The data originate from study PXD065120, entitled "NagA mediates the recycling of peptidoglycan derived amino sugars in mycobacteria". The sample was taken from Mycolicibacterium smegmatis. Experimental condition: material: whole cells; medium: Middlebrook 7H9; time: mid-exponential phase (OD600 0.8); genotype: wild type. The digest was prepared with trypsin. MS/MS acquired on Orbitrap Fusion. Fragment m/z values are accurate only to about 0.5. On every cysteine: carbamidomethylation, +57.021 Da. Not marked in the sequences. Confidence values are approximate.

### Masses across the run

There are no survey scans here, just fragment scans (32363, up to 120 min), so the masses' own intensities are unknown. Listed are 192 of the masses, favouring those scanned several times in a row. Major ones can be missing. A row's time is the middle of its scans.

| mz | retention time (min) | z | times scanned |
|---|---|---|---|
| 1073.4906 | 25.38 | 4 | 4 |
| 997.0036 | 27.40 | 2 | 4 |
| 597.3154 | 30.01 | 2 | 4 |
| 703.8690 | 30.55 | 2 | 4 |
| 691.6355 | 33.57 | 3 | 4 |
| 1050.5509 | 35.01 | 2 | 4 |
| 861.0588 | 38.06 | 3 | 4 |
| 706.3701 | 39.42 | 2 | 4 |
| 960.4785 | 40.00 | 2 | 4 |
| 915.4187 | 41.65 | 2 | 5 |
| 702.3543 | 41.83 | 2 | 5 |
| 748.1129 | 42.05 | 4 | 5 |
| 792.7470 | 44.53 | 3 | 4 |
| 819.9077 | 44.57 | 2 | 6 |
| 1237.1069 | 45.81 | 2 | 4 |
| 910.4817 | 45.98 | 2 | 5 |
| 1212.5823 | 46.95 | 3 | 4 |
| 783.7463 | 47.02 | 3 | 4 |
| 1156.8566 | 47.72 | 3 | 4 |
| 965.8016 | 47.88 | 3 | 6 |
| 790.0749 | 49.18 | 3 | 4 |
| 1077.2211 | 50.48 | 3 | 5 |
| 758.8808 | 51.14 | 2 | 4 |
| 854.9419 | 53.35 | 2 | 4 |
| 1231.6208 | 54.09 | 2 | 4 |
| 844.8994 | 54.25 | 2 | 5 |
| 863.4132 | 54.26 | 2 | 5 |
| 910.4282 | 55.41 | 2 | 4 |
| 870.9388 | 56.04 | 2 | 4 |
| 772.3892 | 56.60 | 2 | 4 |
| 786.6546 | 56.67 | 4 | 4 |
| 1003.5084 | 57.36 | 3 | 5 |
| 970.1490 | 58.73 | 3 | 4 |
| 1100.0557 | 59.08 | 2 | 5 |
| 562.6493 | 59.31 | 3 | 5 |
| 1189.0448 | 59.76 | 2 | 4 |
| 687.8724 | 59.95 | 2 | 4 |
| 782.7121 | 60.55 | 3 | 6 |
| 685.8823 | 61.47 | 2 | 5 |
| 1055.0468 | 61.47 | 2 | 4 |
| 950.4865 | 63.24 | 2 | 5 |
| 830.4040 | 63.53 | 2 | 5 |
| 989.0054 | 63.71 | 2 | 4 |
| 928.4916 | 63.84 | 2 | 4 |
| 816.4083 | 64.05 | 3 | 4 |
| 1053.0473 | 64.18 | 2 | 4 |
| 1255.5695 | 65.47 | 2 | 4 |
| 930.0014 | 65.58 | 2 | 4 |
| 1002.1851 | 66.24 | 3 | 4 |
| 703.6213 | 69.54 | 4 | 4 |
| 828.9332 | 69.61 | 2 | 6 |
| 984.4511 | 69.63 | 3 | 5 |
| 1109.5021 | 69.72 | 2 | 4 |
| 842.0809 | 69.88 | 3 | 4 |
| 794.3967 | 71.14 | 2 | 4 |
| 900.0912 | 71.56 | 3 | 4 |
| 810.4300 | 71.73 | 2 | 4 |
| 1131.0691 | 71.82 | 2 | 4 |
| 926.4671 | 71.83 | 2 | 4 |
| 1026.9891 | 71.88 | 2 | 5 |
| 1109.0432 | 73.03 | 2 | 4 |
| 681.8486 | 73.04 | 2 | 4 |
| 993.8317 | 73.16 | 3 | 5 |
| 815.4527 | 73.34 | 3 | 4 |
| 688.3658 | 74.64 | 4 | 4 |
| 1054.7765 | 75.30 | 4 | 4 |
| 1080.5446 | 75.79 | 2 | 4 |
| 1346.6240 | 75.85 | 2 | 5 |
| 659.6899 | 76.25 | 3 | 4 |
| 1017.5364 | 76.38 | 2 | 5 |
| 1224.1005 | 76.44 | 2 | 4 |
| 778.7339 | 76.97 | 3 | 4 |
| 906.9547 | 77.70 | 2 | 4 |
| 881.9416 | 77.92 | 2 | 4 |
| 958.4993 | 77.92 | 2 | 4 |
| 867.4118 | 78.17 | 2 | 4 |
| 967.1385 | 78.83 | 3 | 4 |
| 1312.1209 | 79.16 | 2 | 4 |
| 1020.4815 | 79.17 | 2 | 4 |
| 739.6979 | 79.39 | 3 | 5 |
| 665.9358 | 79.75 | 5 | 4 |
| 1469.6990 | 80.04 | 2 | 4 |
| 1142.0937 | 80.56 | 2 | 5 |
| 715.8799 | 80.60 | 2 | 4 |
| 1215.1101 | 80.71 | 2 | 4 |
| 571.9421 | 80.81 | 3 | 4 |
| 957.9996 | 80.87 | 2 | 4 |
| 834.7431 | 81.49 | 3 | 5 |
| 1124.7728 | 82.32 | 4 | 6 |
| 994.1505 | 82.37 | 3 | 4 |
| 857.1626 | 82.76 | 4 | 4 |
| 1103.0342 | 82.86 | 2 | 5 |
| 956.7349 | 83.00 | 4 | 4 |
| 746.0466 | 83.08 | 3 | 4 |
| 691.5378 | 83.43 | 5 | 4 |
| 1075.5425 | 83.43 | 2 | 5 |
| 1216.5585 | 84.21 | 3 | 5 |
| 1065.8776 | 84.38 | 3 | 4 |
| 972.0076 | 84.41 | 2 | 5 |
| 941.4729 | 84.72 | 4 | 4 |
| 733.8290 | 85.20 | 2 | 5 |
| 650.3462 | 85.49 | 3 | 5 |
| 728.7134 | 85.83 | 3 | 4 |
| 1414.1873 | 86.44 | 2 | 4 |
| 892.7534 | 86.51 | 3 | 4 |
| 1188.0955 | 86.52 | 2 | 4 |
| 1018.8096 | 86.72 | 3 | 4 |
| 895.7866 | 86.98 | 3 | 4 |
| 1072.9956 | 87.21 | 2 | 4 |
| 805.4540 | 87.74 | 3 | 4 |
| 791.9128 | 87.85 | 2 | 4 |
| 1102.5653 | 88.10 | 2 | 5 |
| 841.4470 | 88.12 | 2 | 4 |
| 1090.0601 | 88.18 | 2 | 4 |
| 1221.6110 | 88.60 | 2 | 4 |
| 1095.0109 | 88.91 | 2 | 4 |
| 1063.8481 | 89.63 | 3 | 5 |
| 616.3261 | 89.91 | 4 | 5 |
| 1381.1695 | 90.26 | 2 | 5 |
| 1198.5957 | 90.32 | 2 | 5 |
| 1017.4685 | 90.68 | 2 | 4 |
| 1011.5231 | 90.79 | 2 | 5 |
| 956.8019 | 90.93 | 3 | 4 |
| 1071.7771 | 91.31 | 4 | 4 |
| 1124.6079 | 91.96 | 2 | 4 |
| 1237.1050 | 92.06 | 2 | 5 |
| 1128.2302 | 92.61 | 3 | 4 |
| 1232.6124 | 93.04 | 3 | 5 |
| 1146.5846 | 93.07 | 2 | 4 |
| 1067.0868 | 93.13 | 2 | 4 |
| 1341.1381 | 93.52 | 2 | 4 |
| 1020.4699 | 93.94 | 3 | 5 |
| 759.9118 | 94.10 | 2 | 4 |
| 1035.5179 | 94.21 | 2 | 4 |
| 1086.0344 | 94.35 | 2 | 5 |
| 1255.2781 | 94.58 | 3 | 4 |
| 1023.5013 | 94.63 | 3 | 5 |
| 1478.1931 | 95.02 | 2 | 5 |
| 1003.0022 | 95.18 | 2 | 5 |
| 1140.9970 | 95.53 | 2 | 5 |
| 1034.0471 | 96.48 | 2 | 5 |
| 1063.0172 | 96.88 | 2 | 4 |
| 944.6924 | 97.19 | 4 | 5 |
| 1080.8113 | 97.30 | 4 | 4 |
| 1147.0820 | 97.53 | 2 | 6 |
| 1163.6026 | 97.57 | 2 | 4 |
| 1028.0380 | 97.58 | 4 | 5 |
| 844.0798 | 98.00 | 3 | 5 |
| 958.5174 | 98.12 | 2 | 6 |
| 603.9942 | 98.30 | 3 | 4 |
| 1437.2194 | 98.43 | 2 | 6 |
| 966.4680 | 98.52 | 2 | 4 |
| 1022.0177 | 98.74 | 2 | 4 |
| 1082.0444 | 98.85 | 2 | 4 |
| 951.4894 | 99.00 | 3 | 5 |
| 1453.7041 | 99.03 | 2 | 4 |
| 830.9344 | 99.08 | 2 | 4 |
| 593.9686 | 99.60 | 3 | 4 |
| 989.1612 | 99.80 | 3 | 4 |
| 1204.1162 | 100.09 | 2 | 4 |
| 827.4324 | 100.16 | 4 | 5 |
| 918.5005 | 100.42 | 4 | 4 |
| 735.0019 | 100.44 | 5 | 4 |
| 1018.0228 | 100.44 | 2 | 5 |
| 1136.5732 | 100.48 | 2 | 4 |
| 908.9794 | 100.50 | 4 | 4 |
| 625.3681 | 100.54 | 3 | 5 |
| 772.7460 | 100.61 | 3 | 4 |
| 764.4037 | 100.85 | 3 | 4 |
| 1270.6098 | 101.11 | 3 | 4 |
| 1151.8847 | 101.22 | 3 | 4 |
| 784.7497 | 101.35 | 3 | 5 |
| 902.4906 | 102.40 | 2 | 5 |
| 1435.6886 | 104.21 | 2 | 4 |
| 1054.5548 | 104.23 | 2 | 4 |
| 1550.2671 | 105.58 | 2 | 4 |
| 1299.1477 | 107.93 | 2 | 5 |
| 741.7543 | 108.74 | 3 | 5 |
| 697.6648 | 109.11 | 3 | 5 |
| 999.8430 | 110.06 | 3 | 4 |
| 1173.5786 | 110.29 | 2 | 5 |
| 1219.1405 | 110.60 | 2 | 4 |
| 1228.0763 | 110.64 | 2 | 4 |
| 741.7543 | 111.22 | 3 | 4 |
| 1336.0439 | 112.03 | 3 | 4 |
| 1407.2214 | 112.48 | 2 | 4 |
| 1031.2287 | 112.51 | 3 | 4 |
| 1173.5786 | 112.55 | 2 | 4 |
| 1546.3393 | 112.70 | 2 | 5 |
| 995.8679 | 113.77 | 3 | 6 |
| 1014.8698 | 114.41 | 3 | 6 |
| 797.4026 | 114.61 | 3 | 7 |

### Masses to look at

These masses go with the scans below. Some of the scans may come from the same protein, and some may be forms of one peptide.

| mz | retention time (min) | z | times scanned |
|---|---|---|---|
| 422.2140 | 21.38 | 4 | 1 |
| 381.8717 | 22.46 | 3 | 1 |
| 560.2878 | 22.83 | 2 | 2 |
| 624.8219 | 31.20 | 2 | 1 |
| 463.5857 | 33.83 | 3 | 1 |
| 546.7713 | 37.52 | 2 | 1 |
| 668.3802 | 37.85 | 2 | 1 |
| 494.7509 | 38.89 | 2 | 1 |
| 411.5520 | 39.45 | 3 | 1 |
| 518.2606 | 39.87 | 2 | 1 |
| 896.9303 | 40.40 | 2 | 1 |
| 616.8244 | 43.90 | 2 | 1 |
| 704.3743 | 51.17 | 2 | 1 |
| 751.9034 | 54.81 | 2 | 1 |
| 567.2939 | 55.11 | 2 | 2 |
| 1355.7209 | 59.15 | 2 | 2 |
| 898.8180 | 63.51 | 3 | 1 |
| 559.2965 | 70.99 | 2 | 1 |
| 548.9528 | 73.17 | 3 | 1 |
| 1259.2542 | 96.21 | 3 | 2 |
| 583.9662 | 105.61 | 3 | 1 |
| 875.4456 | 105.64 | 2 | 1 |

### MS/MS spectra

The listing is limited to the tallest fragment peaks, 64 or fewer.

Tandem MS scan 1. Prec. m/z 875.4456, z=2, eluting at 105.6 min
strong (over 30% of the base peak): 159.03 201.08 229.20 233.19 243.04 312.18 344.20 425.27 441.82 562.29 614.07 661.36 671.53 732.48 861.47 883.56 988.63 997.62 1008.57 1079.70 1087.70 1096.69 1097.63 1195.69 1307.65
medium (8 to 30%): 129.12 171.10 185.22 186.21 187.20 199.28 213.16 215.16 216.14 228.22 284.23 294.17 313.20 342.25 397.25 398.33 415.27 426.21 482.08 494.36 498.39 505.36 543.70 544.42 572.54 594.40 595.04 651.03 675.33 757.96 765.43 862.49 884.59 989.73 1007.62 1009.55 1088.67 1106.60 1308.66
Peak annotations: y4 (505.36), y5 +G (562.29), y6 +V (661.36), y7 +A (732.48), y8 +E (861.47), y9 +F (1008.57), y10 +A (1079.70), y12 +ID (1307.65), b2 +EV (229.20), b6 (671.53), y5-18 (544.42), b3-18 (312.18), b4-18 (425.27), a2 (201.08), a4 (415.27), b4-18 13C (426.21), y8 13C (862.49), y9 13C (1009.55), y12 13C (1308.66)
Top hit: EVTIIDAFEAVGACVR
Est. probability: 99%

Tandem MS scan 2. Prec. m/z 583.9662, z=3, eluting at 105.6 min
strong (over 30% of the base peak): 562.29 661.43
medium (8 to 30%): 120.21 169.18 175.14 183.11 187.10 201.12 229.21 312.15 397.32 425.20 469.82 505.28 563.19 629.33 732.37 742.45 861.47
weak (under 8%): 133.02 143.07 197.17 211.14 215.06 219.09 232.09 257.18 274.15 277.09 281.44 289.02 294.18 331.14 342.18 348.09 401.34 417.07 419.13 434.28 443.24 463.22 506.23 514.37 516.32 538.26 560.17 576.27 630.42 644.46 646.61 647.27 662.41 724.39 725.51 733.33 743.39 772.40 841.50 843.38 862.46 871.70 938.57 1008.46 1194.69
The same neutral mass as scan 1, in a different charge state and at about the same time. Shared peaks include scan 1's b2, y4, y5, y6, y7, y8 and y9.
Peak annotations: y1 +R (175.14), y2 +V (274.15), y3 +C (434.28), y4 +A (505.28), y5 +G (562.29), y6 +V (661.43), y7 +A (732.37), y8 +E (861.47), y9 +F (1008.46), y11 +DA (1194.69), b2 +EV (229.21), b4 +TI (443.24), b7 +IDA (742.45), y2-17 (257.18), b2-18 (211.14), b3-18 (312.15), b4-18 (425.20), b5-18 (538.26), b7-18 (724.39), a2 (201.12), imm. F (120.21), y4 13C (506.23), y5 13C (563.19), y6 13C (662.41), b7-18 13C (725.51), y7 13C (733.33), b7 13C (743.39), y8 13C (862.46)
Top hit: EVTIIDAFEAVGACVR
Est. probability: 99%

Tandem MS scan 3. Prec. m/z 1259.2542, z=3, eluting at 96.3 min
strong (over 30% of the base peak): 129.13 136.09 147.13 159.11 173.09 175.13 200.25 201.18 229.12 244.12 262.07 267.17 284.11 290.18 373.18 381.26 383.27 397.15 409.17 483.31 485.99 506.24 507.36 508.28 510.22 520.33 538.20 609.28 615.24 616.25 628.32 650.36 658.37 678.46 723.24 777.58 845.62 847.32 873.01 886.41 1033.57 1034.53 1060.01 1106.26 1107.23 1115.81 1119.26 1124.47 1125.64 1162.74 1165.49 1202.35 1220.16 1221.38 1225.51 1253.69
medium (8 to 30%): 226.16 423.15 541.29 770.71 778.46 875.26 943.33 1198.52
Peak annotations: y1 +R (175.13), y2 +S (262.07), y7 (845.62), y7^2 (423.15), y9 +GM (1033.57), b2 +DG (173.09), b4 +VH (409.17), b5 +E (538.20), b6 +A (609.28), b8 +GG (723.24), b9 +Y (886.41), b12 +PLE (1225.51), a3 (244.12), imm. Y (136.09), y9 13C (1034.53)
Top hit: DGVHEAGGYPLEFGTISVSDGISMGHEGMHFSLVSR
Est. probability: 90%

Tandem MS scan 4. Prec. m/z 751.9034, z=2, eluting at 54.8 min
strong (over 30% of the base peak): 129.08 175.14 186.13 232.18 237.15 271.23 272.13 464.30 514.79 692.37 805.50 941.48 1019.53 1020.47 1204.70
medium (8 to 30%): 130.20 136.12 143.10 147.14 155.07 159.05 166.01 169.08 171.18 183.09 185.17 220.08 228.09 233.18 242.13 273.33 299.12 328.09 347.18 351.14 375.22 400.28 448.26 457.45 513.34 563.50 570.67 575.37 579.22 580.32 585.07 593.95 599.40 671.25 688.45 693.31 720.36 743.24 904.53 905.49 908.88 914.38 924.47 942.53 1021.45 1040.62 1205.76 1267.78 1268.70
Peak annotations: y1 +R (175.14), y2 +G (232.18), y3 +D (347.18), y4 +T (448.26), y5 +M (579.22), y6 +L (692.37), y7 +L (805.50), y8 +V (904.53), y9 +D (1019.53), y11 +GK (1204.70), b2 +GA (129.08), b3 +G (186.13), b4 +L (299.12), b7 +GKD (599.40), b10 +VLL (924.47), a4 (271.23), y6 13C (693.31), y8 13C (905.49), y11 13C (1205.76)
Top hit: GAGLGKDVLLMTDGR
Est. probability: 99%

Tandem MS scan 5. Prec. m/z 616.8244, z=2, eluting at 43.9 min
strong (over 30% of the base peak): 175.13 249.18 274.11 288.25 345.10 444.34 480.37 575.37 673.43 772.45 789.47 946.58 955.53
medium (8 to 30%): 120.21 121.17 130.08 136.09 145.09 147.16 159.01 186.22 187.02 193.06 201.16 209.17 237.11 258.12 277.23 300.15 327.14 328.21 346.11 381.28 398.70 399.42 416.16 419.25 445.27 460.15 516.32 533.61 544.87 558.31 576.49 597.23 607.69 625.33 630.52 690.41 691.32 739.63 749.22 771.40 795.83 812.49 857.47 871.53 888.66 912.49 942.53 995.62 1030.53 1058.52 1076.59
Peak annotations: y1 +R (175.13), y3 +LR (444.34), y4 +M (575.37), y5 +D (690.41), y6 +V (789.47), y7 +V (888.66), y8^2 +A (480.37), y9^2 +E (544.87), b2 +SG (145.09), b3 +E (274.11), b4 +A (345.10), b10 (1058.52), y4-17 (558.31), y6-17 (772.45), y7-17 (871.53), y8-17 (942.53), b4-18 (327.14), b8-18 (771.40), a10 (1030.53), y3 13C (445.27), y4 13C (576.49)
Top hit: SGEAVVDMLRR
Est. probability: 99%

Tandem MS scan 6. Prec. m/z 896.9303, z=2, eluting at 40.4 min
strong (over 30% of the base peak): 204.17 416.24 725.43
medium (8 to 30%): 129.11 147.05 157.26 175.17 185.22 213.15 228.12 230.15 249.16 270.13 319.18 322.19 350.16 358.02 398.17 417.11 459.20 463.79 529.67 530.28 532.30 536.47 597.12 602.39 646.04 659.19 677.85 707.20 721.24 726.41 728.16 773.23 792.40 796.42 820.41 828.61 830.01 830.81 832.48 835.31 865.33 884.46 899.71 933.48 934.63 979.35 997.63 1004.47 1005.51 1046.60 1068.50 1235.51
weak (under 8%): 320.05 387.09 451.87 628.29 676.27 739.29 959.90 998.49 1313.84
Peak annotations: y1 +K (147.05), y2 +G (204.17), y3 +D (319.18), y4 +P (416.24), y6 +PD (628.29), y7 +P (725.43), y8 +A (796.42), y10 +HI (1046.60), y15^2 (773.23), b2 +TM(ox) (249.16), b6 (676.27), b8 +AH (884.46), b9 +I (997.63), b10 +A (1068.50), y1-18 (129.11), y4 13C (417.11), y7 13C (726.41), b9 13C (998.49)
Top hit: TM(ox)AENLAHIAPPDPDGK
Est. probability: 99%

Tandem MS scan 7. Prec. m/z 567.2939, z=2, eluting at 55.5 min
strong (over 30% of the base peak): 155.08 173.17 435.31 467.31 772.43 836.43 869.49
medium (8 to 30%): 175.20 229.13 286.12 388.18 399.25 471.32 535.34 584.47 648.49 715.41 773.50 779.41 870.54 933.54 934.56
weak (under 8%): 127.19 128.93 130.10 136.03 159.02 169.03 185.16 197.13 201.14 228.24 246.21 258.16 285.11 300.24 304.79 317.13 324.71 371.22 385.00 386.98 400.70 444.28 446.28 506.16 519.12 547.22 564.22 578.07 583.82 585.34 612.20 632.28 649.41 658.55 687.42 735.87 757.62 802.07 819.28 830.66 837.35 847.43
Peak annotations: y1 +R (175.20), y2 +A (246.21), y3 +A (317.13), y4 +A (388.18), y5 +M(ox) (535.34), y6 +L (648.49), y6^2 (324.71), y7 +M (779.41), y8 +G (836.43), y9 +P (933.54), y9^2 (467.31), b2 +SI (201.14), y2-18 (228.24), y2-17 (229.13), y3-17 (300.24), y4-17 (371.22), a2 (173.17), y6 13C (649.41), y8 13C (837.35), y9 13C (934.56)
Top hit: SIPGMLM(ox)AAAR
Est. probability: 98%

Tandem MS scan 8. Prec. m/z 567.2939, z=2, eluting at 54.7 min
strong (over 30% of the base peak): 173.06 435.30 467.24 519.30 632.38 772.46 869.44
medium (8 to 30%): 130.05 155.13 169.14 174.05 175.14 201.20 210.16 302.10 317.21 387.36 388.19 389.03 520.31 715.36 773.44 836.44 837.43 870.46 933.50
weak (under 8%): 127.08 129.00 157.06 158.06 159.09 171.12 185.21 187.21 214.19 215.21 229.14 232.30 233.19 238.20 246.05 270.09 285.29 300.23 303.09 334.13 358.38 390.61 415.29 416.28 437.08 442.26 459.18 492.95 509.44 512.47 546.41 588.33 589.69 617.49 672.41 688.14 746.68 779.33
The same precursor as scan 7. A modification may sit on another residue here, which would move the fragments between the two sites. The peaks in common include that scan's y1, y2, y3, y4, y7, y8, y9 and y9^2.
Peak annotations: y1 +R (175.14), y2 +A (246.05), y3 +A (317.21), y4 +A (388.19), y5 +M (519.30), y6 +L (632.38), y7 +M(ox) (779.33), y8 +G (836.44), y9 +P (933.50), y9^2 (467.24), b2 +SI (201.20), y1-18 (157.06), y1-17 (158.06), y2-17 (229.14), y3-17 (300.23), a2 (173.06), y4 13C (389.03), y5 13C (520.31), y8 13C (837.43)
Top hit: SIPGM(ox)LMAAAR
Est. probability: 99%

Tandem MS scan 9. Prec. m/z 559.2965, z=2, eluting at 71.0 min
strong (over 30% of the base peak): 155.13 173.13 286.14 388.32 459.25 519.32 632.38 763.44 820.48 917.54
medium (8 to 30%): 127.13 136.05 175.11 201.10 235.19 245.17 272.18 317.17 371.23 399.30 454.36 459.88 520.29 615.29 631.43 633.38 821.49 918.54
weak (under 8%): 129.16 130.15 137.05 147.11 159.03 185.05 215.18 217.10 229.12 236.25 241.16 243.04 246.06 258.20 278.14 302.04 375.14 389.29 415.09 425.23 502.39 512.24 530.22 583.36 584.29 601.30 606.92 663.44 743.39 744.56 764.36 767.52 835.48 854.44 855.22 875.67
Relative to scan 7, this peptide measures about 15.99 Da lighter. Shared peaks include that scan's b2, y1, y3 and y4. Shifted by that mass: that scan's y5 to 519.32, y6 to 632.38, y7 to 763.44, y8 to 820.48, y9 to 917.54.
Peak annotations: y1 +R (175.11), y3 +AA (317.17), y4 +A (388.32), y5 +M (519.32), y6 +L (632.38), y7 +M (763.44), y8 +G (820.48), y9 +P (917.54), y9^2 (459.25), b2 +SI (201.10), y2-17 (229.12), y4-17 (371.23), y6-17 (615.29), b9-18 (854.44), a2 (173.13), y4 13C (389.29), y5 13C (520.29), y6 13C (633.38), y7 13C (764.36), y8 13C (821.49), y9 13C (918.54)
Top hit: SIPGMLMAAAR
Est. probability: 99%

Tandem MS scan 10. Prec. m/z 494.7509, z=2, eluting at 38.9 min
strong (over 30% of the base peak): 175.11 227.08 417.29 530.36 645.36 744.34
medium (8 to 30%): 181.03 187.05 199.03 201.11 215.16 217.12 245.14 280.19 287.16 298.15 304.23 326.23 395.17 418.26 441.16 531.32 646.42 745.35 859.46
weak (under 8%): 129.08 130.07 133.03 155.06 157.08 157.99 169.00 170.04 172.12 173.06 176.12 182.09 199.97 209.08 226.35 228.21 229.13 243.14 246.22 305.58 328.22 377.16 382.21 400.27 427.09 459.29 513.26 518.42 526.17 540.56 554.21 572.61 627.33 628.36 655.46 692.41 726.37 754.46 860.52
Peak annotations: y1 +R (175.11), y2 +E (304.23), y3 +I (417.29), y4 +I (530.36), y5 +D (645.36), y6 +V (744.34), y7 +D (859.46), b2 +ED (245.14), b4 +VD (459.29), y1-18 (157.08), y2-17 (287.16), y3-17 (400.27), y4-17 (513.26), y5-18 (627.33), b2-18 (227.08), b3-18 (326.23), b4-18 (441.16), a2 (217.12), y3 13C (418.26), y4 13C (531.32), y5 13C (646.42), y6 13C (745.35), y7 13C (860.52)
Top hit: EDVDIIER
Est. probability: 99%

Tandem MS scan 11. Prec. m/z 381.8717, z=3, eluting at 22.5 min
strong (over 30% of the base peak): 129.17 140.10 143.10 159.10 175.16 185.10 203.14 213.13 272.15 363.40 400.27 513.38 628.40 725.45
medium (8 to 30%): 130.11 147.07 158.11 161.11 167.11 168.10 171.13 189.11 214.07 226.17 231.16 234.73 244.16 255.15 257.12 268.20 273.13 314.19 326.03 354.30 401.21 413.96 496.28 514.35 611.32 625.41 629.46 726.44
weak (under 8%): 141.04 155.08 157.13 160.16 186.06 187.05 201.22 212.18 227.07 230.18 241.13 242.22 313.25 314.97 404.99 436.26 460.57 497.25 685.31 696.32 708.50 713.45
Peak annotations: y1 +R (175.16), y2 +P (272.15), y3 +K (400.27), y4 +I (513.38), y5 +D (628.40), y6 +P (725.45), y6^2 (363.40), y7^2 +T (413.96), b2 +ST (189.11), y1-18 (157.13), y1-17 (158.11), y2-17 (255.15), b2-18 (171.13), a2 (161.11), y4 13C (514.35), y5 13C (629.46), y6 13C (726.44)
Top hit: STETPDIKPR
Est. probability: 99%

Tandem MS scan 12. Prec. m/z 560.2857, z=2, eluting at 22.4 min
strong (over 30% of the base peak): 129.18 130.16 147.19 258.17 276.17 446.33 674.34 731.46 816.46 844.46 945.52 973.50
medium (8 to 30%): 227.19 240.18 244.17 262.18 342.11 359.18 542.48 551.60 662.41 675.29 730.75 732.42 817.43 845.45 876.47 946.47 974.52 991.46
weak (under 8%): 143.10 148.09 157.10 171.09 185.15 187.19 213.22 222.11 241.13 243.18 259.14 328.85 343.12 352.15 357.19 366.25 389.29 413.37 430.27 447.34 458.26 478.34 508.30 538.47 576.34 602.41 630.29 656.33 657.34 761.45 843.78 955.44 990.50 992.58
Peak annotations: y1 +K (147.19), y2 +E (276.17), y3 +L (389.29), y4 +G (446.33), y6 +TD (662.41), y7 +V (761.45), y8 +D (876.47), b2 +SR (244.17), b3 +D (359.18), b4 +V (458.26), b6 +TD (674.34), b7 +G (731.46), b8 +L (844.46), b9 +E (973.50), y1-18 (129.18), y2-18 (258.17), b2-17 (227.19), b3-17 (342.11), b6-18 (656.33), b9-18 (955.44), a4 (430.27), precursor-18^2 (551.60), y4 13C (447.34), b6 13C (675.29), b7 13C (732.42), b8 13C (845.45), b9 13C (974.52)
Top hit: SRDVTDGLEK
Est. probability: 99%

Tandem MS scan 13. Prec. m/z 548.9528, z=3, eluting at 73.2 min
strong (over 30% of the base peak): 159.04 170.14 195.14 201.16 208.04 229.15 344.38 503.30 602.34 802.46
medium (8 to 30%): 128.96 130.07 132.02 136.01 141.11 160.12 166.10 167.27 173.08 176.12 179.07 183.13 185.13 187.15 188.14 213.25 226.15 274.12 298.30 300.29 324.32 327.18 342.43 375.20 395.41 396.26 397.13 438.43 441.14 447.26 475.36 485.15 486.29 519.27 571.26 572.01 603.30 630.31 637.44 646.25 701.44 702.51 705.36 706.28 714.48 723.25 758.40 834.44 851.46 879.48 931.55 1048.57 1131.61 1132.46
Peak annotations: y3 +AER (375.20), y4 +Q (503.30), y5 +V (602.34), y6 +V (701.44), y7 +T (802.46), y8 +E (931.55), y14^2 (758.40), b2 +EV (229.15), b7 (714.48), a2 (201.16), y5 13C (603.30)
Top hit: EVIADSVETVVQAER
Est. probability: 99%

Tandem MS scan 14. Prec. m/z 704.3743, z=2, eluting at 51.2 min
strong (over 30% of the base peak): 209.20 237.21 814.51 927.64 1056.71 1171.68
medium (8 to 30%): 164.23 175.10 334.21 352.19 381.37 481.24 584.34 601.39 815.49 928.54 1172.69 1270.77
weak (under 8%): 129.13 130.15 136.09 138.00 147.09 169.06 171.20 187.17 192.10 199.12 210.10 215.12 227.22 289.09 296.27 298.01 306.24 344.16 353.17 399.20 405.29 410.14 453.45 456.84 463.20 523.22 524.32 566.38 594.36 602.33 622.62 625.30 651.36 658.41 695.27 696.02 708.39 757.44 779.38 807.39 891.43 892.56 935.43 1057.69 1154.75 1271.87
Peak annotations: y1 +R (175.10), y2 +M (306.24), y3 +V (405.29), y5 +PV (601.39), y7 +GV (757.44), y8 +G (814.51), y9 +I (927.64), y10 +E (1056.71), y11 +D (1171.68), y12 +V (1270.77), b2 +HV (237.21), b3 +D (352.19), b4 +E (481.24), b5 +I (594.36), b6 +G (651.36), b7 +G (708.39), b8 +V (807.39), y2-17 (289.09), y5-17 (584.34), b3-18 (334.21), b4-18 (463.20), a2 (209.20), a5 (566.38), b3 13C (353.17), y5 13C (602.33), y8 13C (815.49), y9 13C (928.54), y10 13C (1057.69), y11 13C (1172.69), y12 13C (1271.87)
Top hit: HVDEIGGVPVVMR
Est. probability: 99%

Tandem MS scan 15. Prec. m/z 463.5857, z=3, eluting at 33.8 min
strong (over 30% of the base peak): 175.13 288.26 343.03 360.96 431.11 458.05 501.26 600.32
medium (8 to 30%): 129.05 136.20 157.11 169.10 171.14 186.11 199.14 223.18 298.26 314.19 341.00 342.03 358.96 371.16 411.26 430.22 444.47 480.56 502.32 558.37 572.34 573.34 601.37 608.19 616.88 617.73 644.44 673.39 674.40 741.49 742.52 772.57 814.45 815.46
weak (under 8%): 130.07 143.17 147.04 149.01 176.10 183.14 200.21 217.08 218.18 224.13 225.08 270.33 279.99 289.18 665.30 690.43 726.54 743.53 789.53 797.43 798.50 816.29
Compared with scan 5, the neutral mass is about 156.10 Da heavier. Recurring here: scan 5's y1, y3, y5, y6 and y8^2. Moved by the same mass: scan 5's b3 to 430.22 (b4 here), b4 to 501.26 (b5 here).
Peak annotations: y1 +R (175.13), y3 +LR (444.47), y4^2 +M (288.26), y5 +D (690.43), y6 +V (789.53), y8^2 +AV (480.56), y11^2 +SGE (616.88), b4 (430.22), b5 +A (501.26), b6 +V (600.32), b8 +VD (814.45), y1-18 (157.11), y2-17 (314.19), y4-17 (558.37), y5-17 (673.39), b8-17 (797.43), a1 (129.05), b5 13C (502.32), b6 13C (601.37), y5-17 13C (674.40), b8 13C (815.46)
Top hit: RSGEAVVDMLRR
Est. probability: 99%

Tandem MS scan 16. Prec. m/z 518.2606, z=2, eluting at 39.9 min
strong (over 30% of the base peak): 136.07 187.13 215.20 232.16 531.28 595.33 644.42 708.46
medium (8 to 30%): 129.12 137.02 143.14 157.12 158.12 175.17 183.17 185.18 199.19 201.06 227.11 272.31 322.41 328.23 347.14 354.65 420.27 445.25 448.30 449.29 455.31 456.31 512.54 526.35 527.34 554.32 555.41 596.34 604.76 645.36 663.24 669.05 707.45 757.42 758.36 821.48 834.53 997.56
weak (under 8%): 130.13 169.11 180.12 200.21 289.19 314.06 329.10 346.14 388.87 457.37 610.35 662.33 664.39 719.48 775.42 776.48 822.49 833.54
Compared with scan 4, this peptide measures about 467.29 Da lighter. Shared peaks include that scan's y1, y2, y3 and y4.
Peak annotations: y1 +R (175.17), y2 +G (232.16), y3 +D (347.14), y4 +T (448.30), y5 +M(ox) (595.33), y6 +L (708.46), y6^2 (354.65), y7 +L (821.48), b2 +DV (215.20), b3 +L (328.23), y1-18 (157.12), y5-18^2 (289.19), a2 (187.13), a8 (833.54), y4 13C (449.29), y5 13C (596.34), y7 13C (822.49)
Top hit: DVLLM(ox)TDGR
Est. probability: 99%

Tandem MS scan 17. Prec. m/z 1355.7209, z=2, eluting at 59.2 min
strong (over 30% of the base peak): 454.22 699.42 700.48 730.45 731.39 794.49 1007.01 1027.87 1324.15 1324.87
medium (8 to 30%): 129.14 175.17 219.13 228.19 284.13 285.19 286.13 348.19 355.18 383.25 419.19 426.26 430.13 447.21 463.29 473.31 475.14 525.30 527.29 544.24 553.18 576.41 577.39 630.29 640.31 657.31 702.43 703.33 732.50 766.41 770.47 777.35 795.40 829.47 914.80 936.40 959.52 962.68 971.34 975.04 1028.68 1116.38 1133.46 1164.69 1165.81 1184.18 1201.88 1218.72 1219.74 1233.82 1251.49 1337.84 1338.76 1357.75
Peak annotations: y5 (473.31), y7 +PE (699.42), y8 +A (770.47), y12 (1164.69), y21^2 (1027.87), b2 +AM(ox) (219.13), b4 +NN (447.21), b5 +P (544.24), b6 +I (657.31), b7 +H (794.49), b20^2 (1007.01), y1-18 (129.14), y2-18 (228.19), b4-17 (430.13), b5-17 (527.29), b6-17 (640.31), b7-17 (777.35), a4 (419.19), a7 (766.41), y7 13C (700.48), b7 13C (795.40), y12 13C (1165.81)
Top hit: AM(ox)NNPIHPTGGITILHGSLAPEGAVVK
Est. probability: 90%

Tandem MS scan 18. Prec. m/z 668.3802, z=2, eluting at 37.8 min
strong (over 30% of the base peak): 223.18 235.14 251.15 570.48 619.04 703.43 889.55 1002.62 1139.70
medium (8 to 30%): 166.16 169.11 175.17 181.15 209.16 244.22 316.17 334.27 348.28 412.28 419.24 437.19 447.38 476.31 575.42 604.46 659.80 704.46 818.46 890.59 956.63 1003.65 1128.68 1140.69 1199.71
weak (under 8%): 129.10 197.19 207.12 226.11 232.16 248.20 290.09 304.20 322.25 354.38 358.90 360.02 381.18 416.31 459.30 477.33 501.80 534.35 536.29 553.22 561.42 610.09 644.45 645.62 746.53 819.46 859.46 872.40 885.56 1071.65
Peak annotations: y1 +R (175.17), y2 +G (232.16), y4 +PF (476.31), y5 +K (604.46), y6 +V (703.43), y7 +D (818.46), y8 +A (889.55), y9 +L (1002.62), y9^2 (501.80), y10 +H (1139.70), y10^2 (570.48), y11^2 +P (619.04), b2 +VP (197.19), b3 +H (334.27), b4 +L (447.38), y4-17 (459.30), y10-18^2 (561.42), b3-18 (316.17), a2 (169.11), a4 (419.24), y4 13C (477.33), y6 13C (704.46), y7 13C (819.46), y8 13C (890.59), y9 13C (1003.65), y10 13C (1140.69)
Top hit: VPHLADVKPFGR
Est. probability: 99%

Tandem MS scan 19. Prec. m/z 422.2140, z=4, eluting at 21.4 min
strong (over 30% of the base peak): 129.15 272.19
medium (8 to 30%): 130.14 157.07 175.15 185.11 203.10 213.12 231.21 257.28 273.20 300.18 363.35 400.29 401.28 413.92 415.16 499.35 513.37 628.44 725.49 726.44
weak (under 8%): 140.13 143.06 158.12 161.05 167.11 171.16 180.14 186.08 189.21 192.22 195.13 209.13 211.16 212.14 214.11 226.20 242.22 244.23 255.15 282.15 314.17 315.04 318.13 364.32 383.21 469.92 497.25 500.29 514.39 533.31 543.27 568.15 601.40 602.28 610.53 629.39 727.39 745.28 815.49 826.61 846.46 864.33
Relative to scan 11, this peptide measures about 542.23 Da heavier. Shared peaks include that scan's y1, y3, y4, y5, y6, y6^2 and y7^2.
Peak annotations: y1 +R (175.15), y3 +KP (400.29), y4 +I (513.37), y4^2 (257.28), y5 +D (628.44), y6 +P (725.49), y6^2 (363.35), y7 +T (826.61), y7^2 (413.92), b2 +PS (185.11), b3 +D (300.18), b4 +D (415.16), b5 +K (543.27), y2-17 (255.15), b2-18 (167.11), b3-18 (282.15), a2 or y1-18 (157.07), y2 or a3 (272.19), y3 13C (401.28), y4 13C (514.39), y5 13C (629.39), y6 13C (726.44)
Top hit: PSDDKSTETPDIKPR
Est. probability: 99%

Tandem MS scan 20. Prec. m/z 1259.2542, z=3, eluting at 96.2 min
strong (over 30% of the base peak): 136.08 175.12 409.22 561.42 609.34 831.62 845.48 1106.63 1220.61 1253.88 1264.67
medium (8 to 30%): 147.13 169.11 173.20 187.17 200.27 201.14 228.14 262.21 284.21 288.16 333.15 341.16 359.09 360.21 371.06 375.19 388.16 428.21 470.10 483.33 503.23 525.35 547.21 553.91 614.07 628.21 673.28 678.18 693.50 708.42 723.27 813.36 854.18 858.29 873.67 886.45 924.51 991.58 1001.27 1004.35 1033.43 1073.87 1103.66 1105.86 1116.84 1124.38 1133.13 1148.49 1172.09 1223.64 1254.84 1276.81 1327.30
The same precursor as scan 3 and at about the same time. The peaks in common include scan 3's b4, b6, b8, b9, y1, y2, y7 and y9.
Peak annotations: y1 +R (175.12), y2 +S (262.21), y5 +SLV (561.42), y6 +F (708.42), y7 +H (845.48), y9 +GM (1033.43), b2 +DG (173.20), b4 +VH (409.22), b6 +EA (609.34), b8 +GG (723.27), b9 +Y (886.45), imm. Y (136.08)
Top hit: DGVHEAGGYPLEFGTISVSDGISMGHEGMHFSLVSR
Est. probability: 90%

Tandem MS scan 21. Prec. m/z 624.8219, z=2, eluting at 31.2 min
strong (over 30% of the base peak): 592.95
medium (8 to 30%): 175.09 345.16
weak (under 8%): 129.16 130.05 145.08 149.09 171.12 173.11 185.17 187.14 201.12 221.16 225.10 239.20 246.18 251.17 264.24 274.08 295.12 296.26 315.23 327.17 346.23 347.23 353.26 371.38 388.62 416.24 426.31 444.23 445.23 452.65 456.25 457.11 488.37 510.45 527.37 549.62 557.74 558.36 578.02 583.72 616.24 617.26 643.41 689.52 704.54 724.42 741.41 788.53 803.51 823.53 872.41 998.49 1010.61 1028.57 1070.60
Against scan 5, this peptide measures about 16.00 Da heavier. Shared peaks include scan 5's b2, b3, b4 and y1. Shifted by that mass, divided by the ion's charge: scan 5's y8^2 to 488.37.
Peak annotations: y1 +R (175.09), y8^2 (488.37), b2 +SG (145.08), b3 +E (274.08), b4 +A (345.16), b4-18 (327.17), a5 (416.24)
Top hit: SGEAVVDM(ox)LRR
Est. probability: 99%

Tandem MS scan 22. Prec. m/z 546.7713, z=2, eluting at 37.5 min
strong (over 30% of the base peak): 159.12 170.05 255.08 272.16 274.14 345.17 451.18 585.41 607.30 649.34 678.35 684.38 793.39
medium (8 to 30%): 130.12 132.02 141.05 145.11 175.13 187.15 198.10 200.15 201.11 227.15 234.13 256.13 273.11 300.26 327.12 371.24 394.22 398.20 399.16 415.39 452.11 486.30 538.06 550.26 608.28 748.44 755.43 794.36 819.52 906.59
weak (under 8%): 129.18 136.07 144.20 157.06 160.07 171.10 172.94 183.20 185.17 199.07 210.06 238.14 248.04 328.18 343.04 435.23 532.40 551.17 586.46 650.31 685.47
Against scan 21, this peptide measures about 156.10 Da lighter. The peaks in common include scan 21's b2, b3, b4 and y1.
Peak annotations: y1 +R (175.13), y3 +M(ox)L (435.23), y4 +D (550.26), y5 +V (649.34), y6 +V (748.44), y7 +A (819.52), b2 +SG (145.11), b3 +E (274.14), b4 +A (345.17), y1-18 (157.06), y4-18 (532.40), b4-18 (327.12), precursor-18^2 (538.06), y4 13C (551.17), y5 13C (650.31)
Top hit: SGEAVVDM(ox)LR
Est. probability: 90%

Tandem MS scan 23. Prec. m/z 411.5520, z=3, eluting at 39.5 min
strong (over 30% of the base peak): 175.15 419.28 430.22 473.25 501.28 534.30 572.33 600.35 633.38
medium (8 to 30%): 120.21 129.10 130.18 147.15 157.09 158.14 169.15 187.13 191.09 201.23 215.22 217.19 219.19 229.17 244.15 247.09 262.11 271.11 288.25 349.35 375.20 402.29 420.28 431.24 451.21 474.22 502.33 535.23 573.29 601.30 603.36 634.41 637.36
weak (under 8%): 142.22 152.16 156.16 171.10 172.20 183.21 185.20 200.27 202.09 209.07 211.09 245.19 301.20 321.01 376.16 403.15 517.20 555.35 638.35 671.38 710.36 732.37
Against scan 15, the neutral mass is about 156.10 Da lighter. The peaks in common include that scan's b4, b5, b6 and y1. Moved by the same mass: scan 15's y3 to 288.25 (y2 here), y5 to 534.30 (y4 here), y6 to 633.38 (y5 here).
Peak annotations: y1 +R (175.15), y2 +L (288.25), y3 +M (419.28), y4 +D (534.30), y5 +V (633.38), y6 +V (732.37), b2 +RS (244.15), b3 +G (301.20), b4 +E (430.22), b5 +A (501.28), b6 +V (600.35), b9^2 +VDM (473.25), a1 (129.10), y3 13C (420.28), b4 13C (431.24), b5 13C (502.33), y4 13C (535.23), b6 13C (601.30), y5 13C (634.41)
Top hit: RSGEAVVDMLR
Est. probability: 99%

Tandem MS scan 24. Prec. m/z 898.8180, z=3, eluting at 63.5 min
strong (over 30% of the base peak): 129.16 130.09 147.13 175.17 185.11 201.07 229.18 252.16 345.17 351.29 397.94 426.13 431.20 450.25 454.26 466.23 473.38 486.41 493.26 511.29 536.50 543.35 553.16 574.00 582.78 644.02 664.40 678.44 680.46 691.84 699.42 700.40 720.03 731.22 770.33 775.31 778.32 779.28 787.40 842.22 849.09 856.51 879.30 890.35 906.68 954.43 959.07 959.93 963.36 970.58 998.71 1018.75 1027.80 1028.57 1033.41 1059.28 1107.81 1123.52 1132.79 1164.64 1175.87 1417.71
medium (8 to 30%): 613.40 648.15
Relative to scan 17, the neutral mass is about 16.00 Da lighter. The peaks in common include that scan's y5, y7, y8, y12 and y21^2. Shifted by that mass, divided by the ion's charge: that scan's b4 to 431.20, b7 to 778.32, b20^2 to 998.71.
Peak annotations: y1 +K (147.13), y3 +VV (345.17), y5 +GA (473.38), y7 +PE (699.42), y8 +A (770.33), y10 +SL (970.58), y12 +HG (1164.64), y18^3 (574.00), y20^2 +PT (959.07), y21^2 +H (1027.80), y23^2 +PI (1132.79), b4 (431.20), b7 +PIH (778.32), b10 +PTG (1033.41), b14 (1417.71), b18^2 (906.68), b19^2 +L (963.36), b20^2 +A (998.71), b24^2 (1175.87), y1-18 (129.16), b2-18 (185.11), a2 (175.17), a6 (613.40), b7 13C (779.28)
Top hit: AMNNPIHPTGGITILHGSLAPEGAVVK
Est. probability: 99%

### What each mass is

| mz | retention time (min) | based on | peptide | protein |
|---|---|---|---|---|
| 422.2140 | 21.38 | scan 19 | PSDDKSTETPDIKPR | ilvD |
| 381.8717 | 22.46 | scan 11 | STETPDIKPR | ilvD |
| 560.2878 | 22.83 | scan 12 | SRDVTDGLEK | ilvD |
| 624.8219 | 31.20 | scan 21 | SGEAVVDM(ox)LRR | ilvD |
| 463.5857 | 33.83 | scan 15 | RSGEAVVDMLRR | ilvD |
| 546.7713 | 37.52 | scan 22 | SGEAVVDM(ox)LR | ilvD |
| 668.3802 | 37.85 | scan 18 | VPHLADVKPFGR | ilvD |
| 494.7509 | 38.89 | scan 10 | EDVDIIER | ilvD |
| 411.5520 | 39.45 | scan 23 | RSGEAVVDMLR | ilvD |
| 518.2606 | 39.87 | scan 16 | DVLLM(ox)TDGR | ilvD |
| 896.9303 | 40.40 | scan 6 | TM(ox)AENLAHIAPPDPDGK | ilvD |
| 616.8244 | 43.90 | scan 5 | SGEAVVDMLRR | ilvD |
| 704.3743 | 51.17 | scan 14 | HVDEIGGVPVVMR | ilvD |
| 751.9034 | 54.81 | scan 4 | GAGLGKDVLLMTDGR | ilvD |
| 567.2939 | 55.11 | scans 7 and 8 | SIPGM(ox)LMAAAR | ilvD |
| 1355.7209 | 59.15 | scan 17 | AM(ox)NNPIHPTGGITILHGSLAPEGAVVK | ilvD |
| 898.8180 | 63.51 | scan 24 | AMNNPIHPTGGITILHGSLAPEGAVVK | ilvD |
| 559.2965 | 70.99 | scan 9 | SIPGMLMAAAR | ilvD |
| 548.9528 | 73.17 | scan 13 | EVIADSVETVVQAER | ilvD |
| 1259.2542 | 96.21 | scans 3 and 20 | DGVHEAGGYPLEFGTISVSDGISMGHEGMHFSLVSR | ilvD |
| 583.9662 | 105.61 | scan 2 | EVTIIDAFEAVGACVR | ilvD |
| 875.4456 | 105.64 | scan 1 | EVTIIDAFEAVGACVR | ilvD |

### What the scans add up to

- Scans 1, 2, 3, 4, 5, 6, 7, 8, 9, 10, 11, 12, 13, 14, 15, 16, 17, 18, 19, 20, 21, 22, 23 and 24: 18 peptides of Dihydroxy-acid dehydratase (ilvD, I7FCR6). These scans cover residues 2-26, 73-123, 136-146, 173-188, 194-201, 249-260, 316-327, 332-344, 363-379, 383-409 and 471-485 of its 571 residues.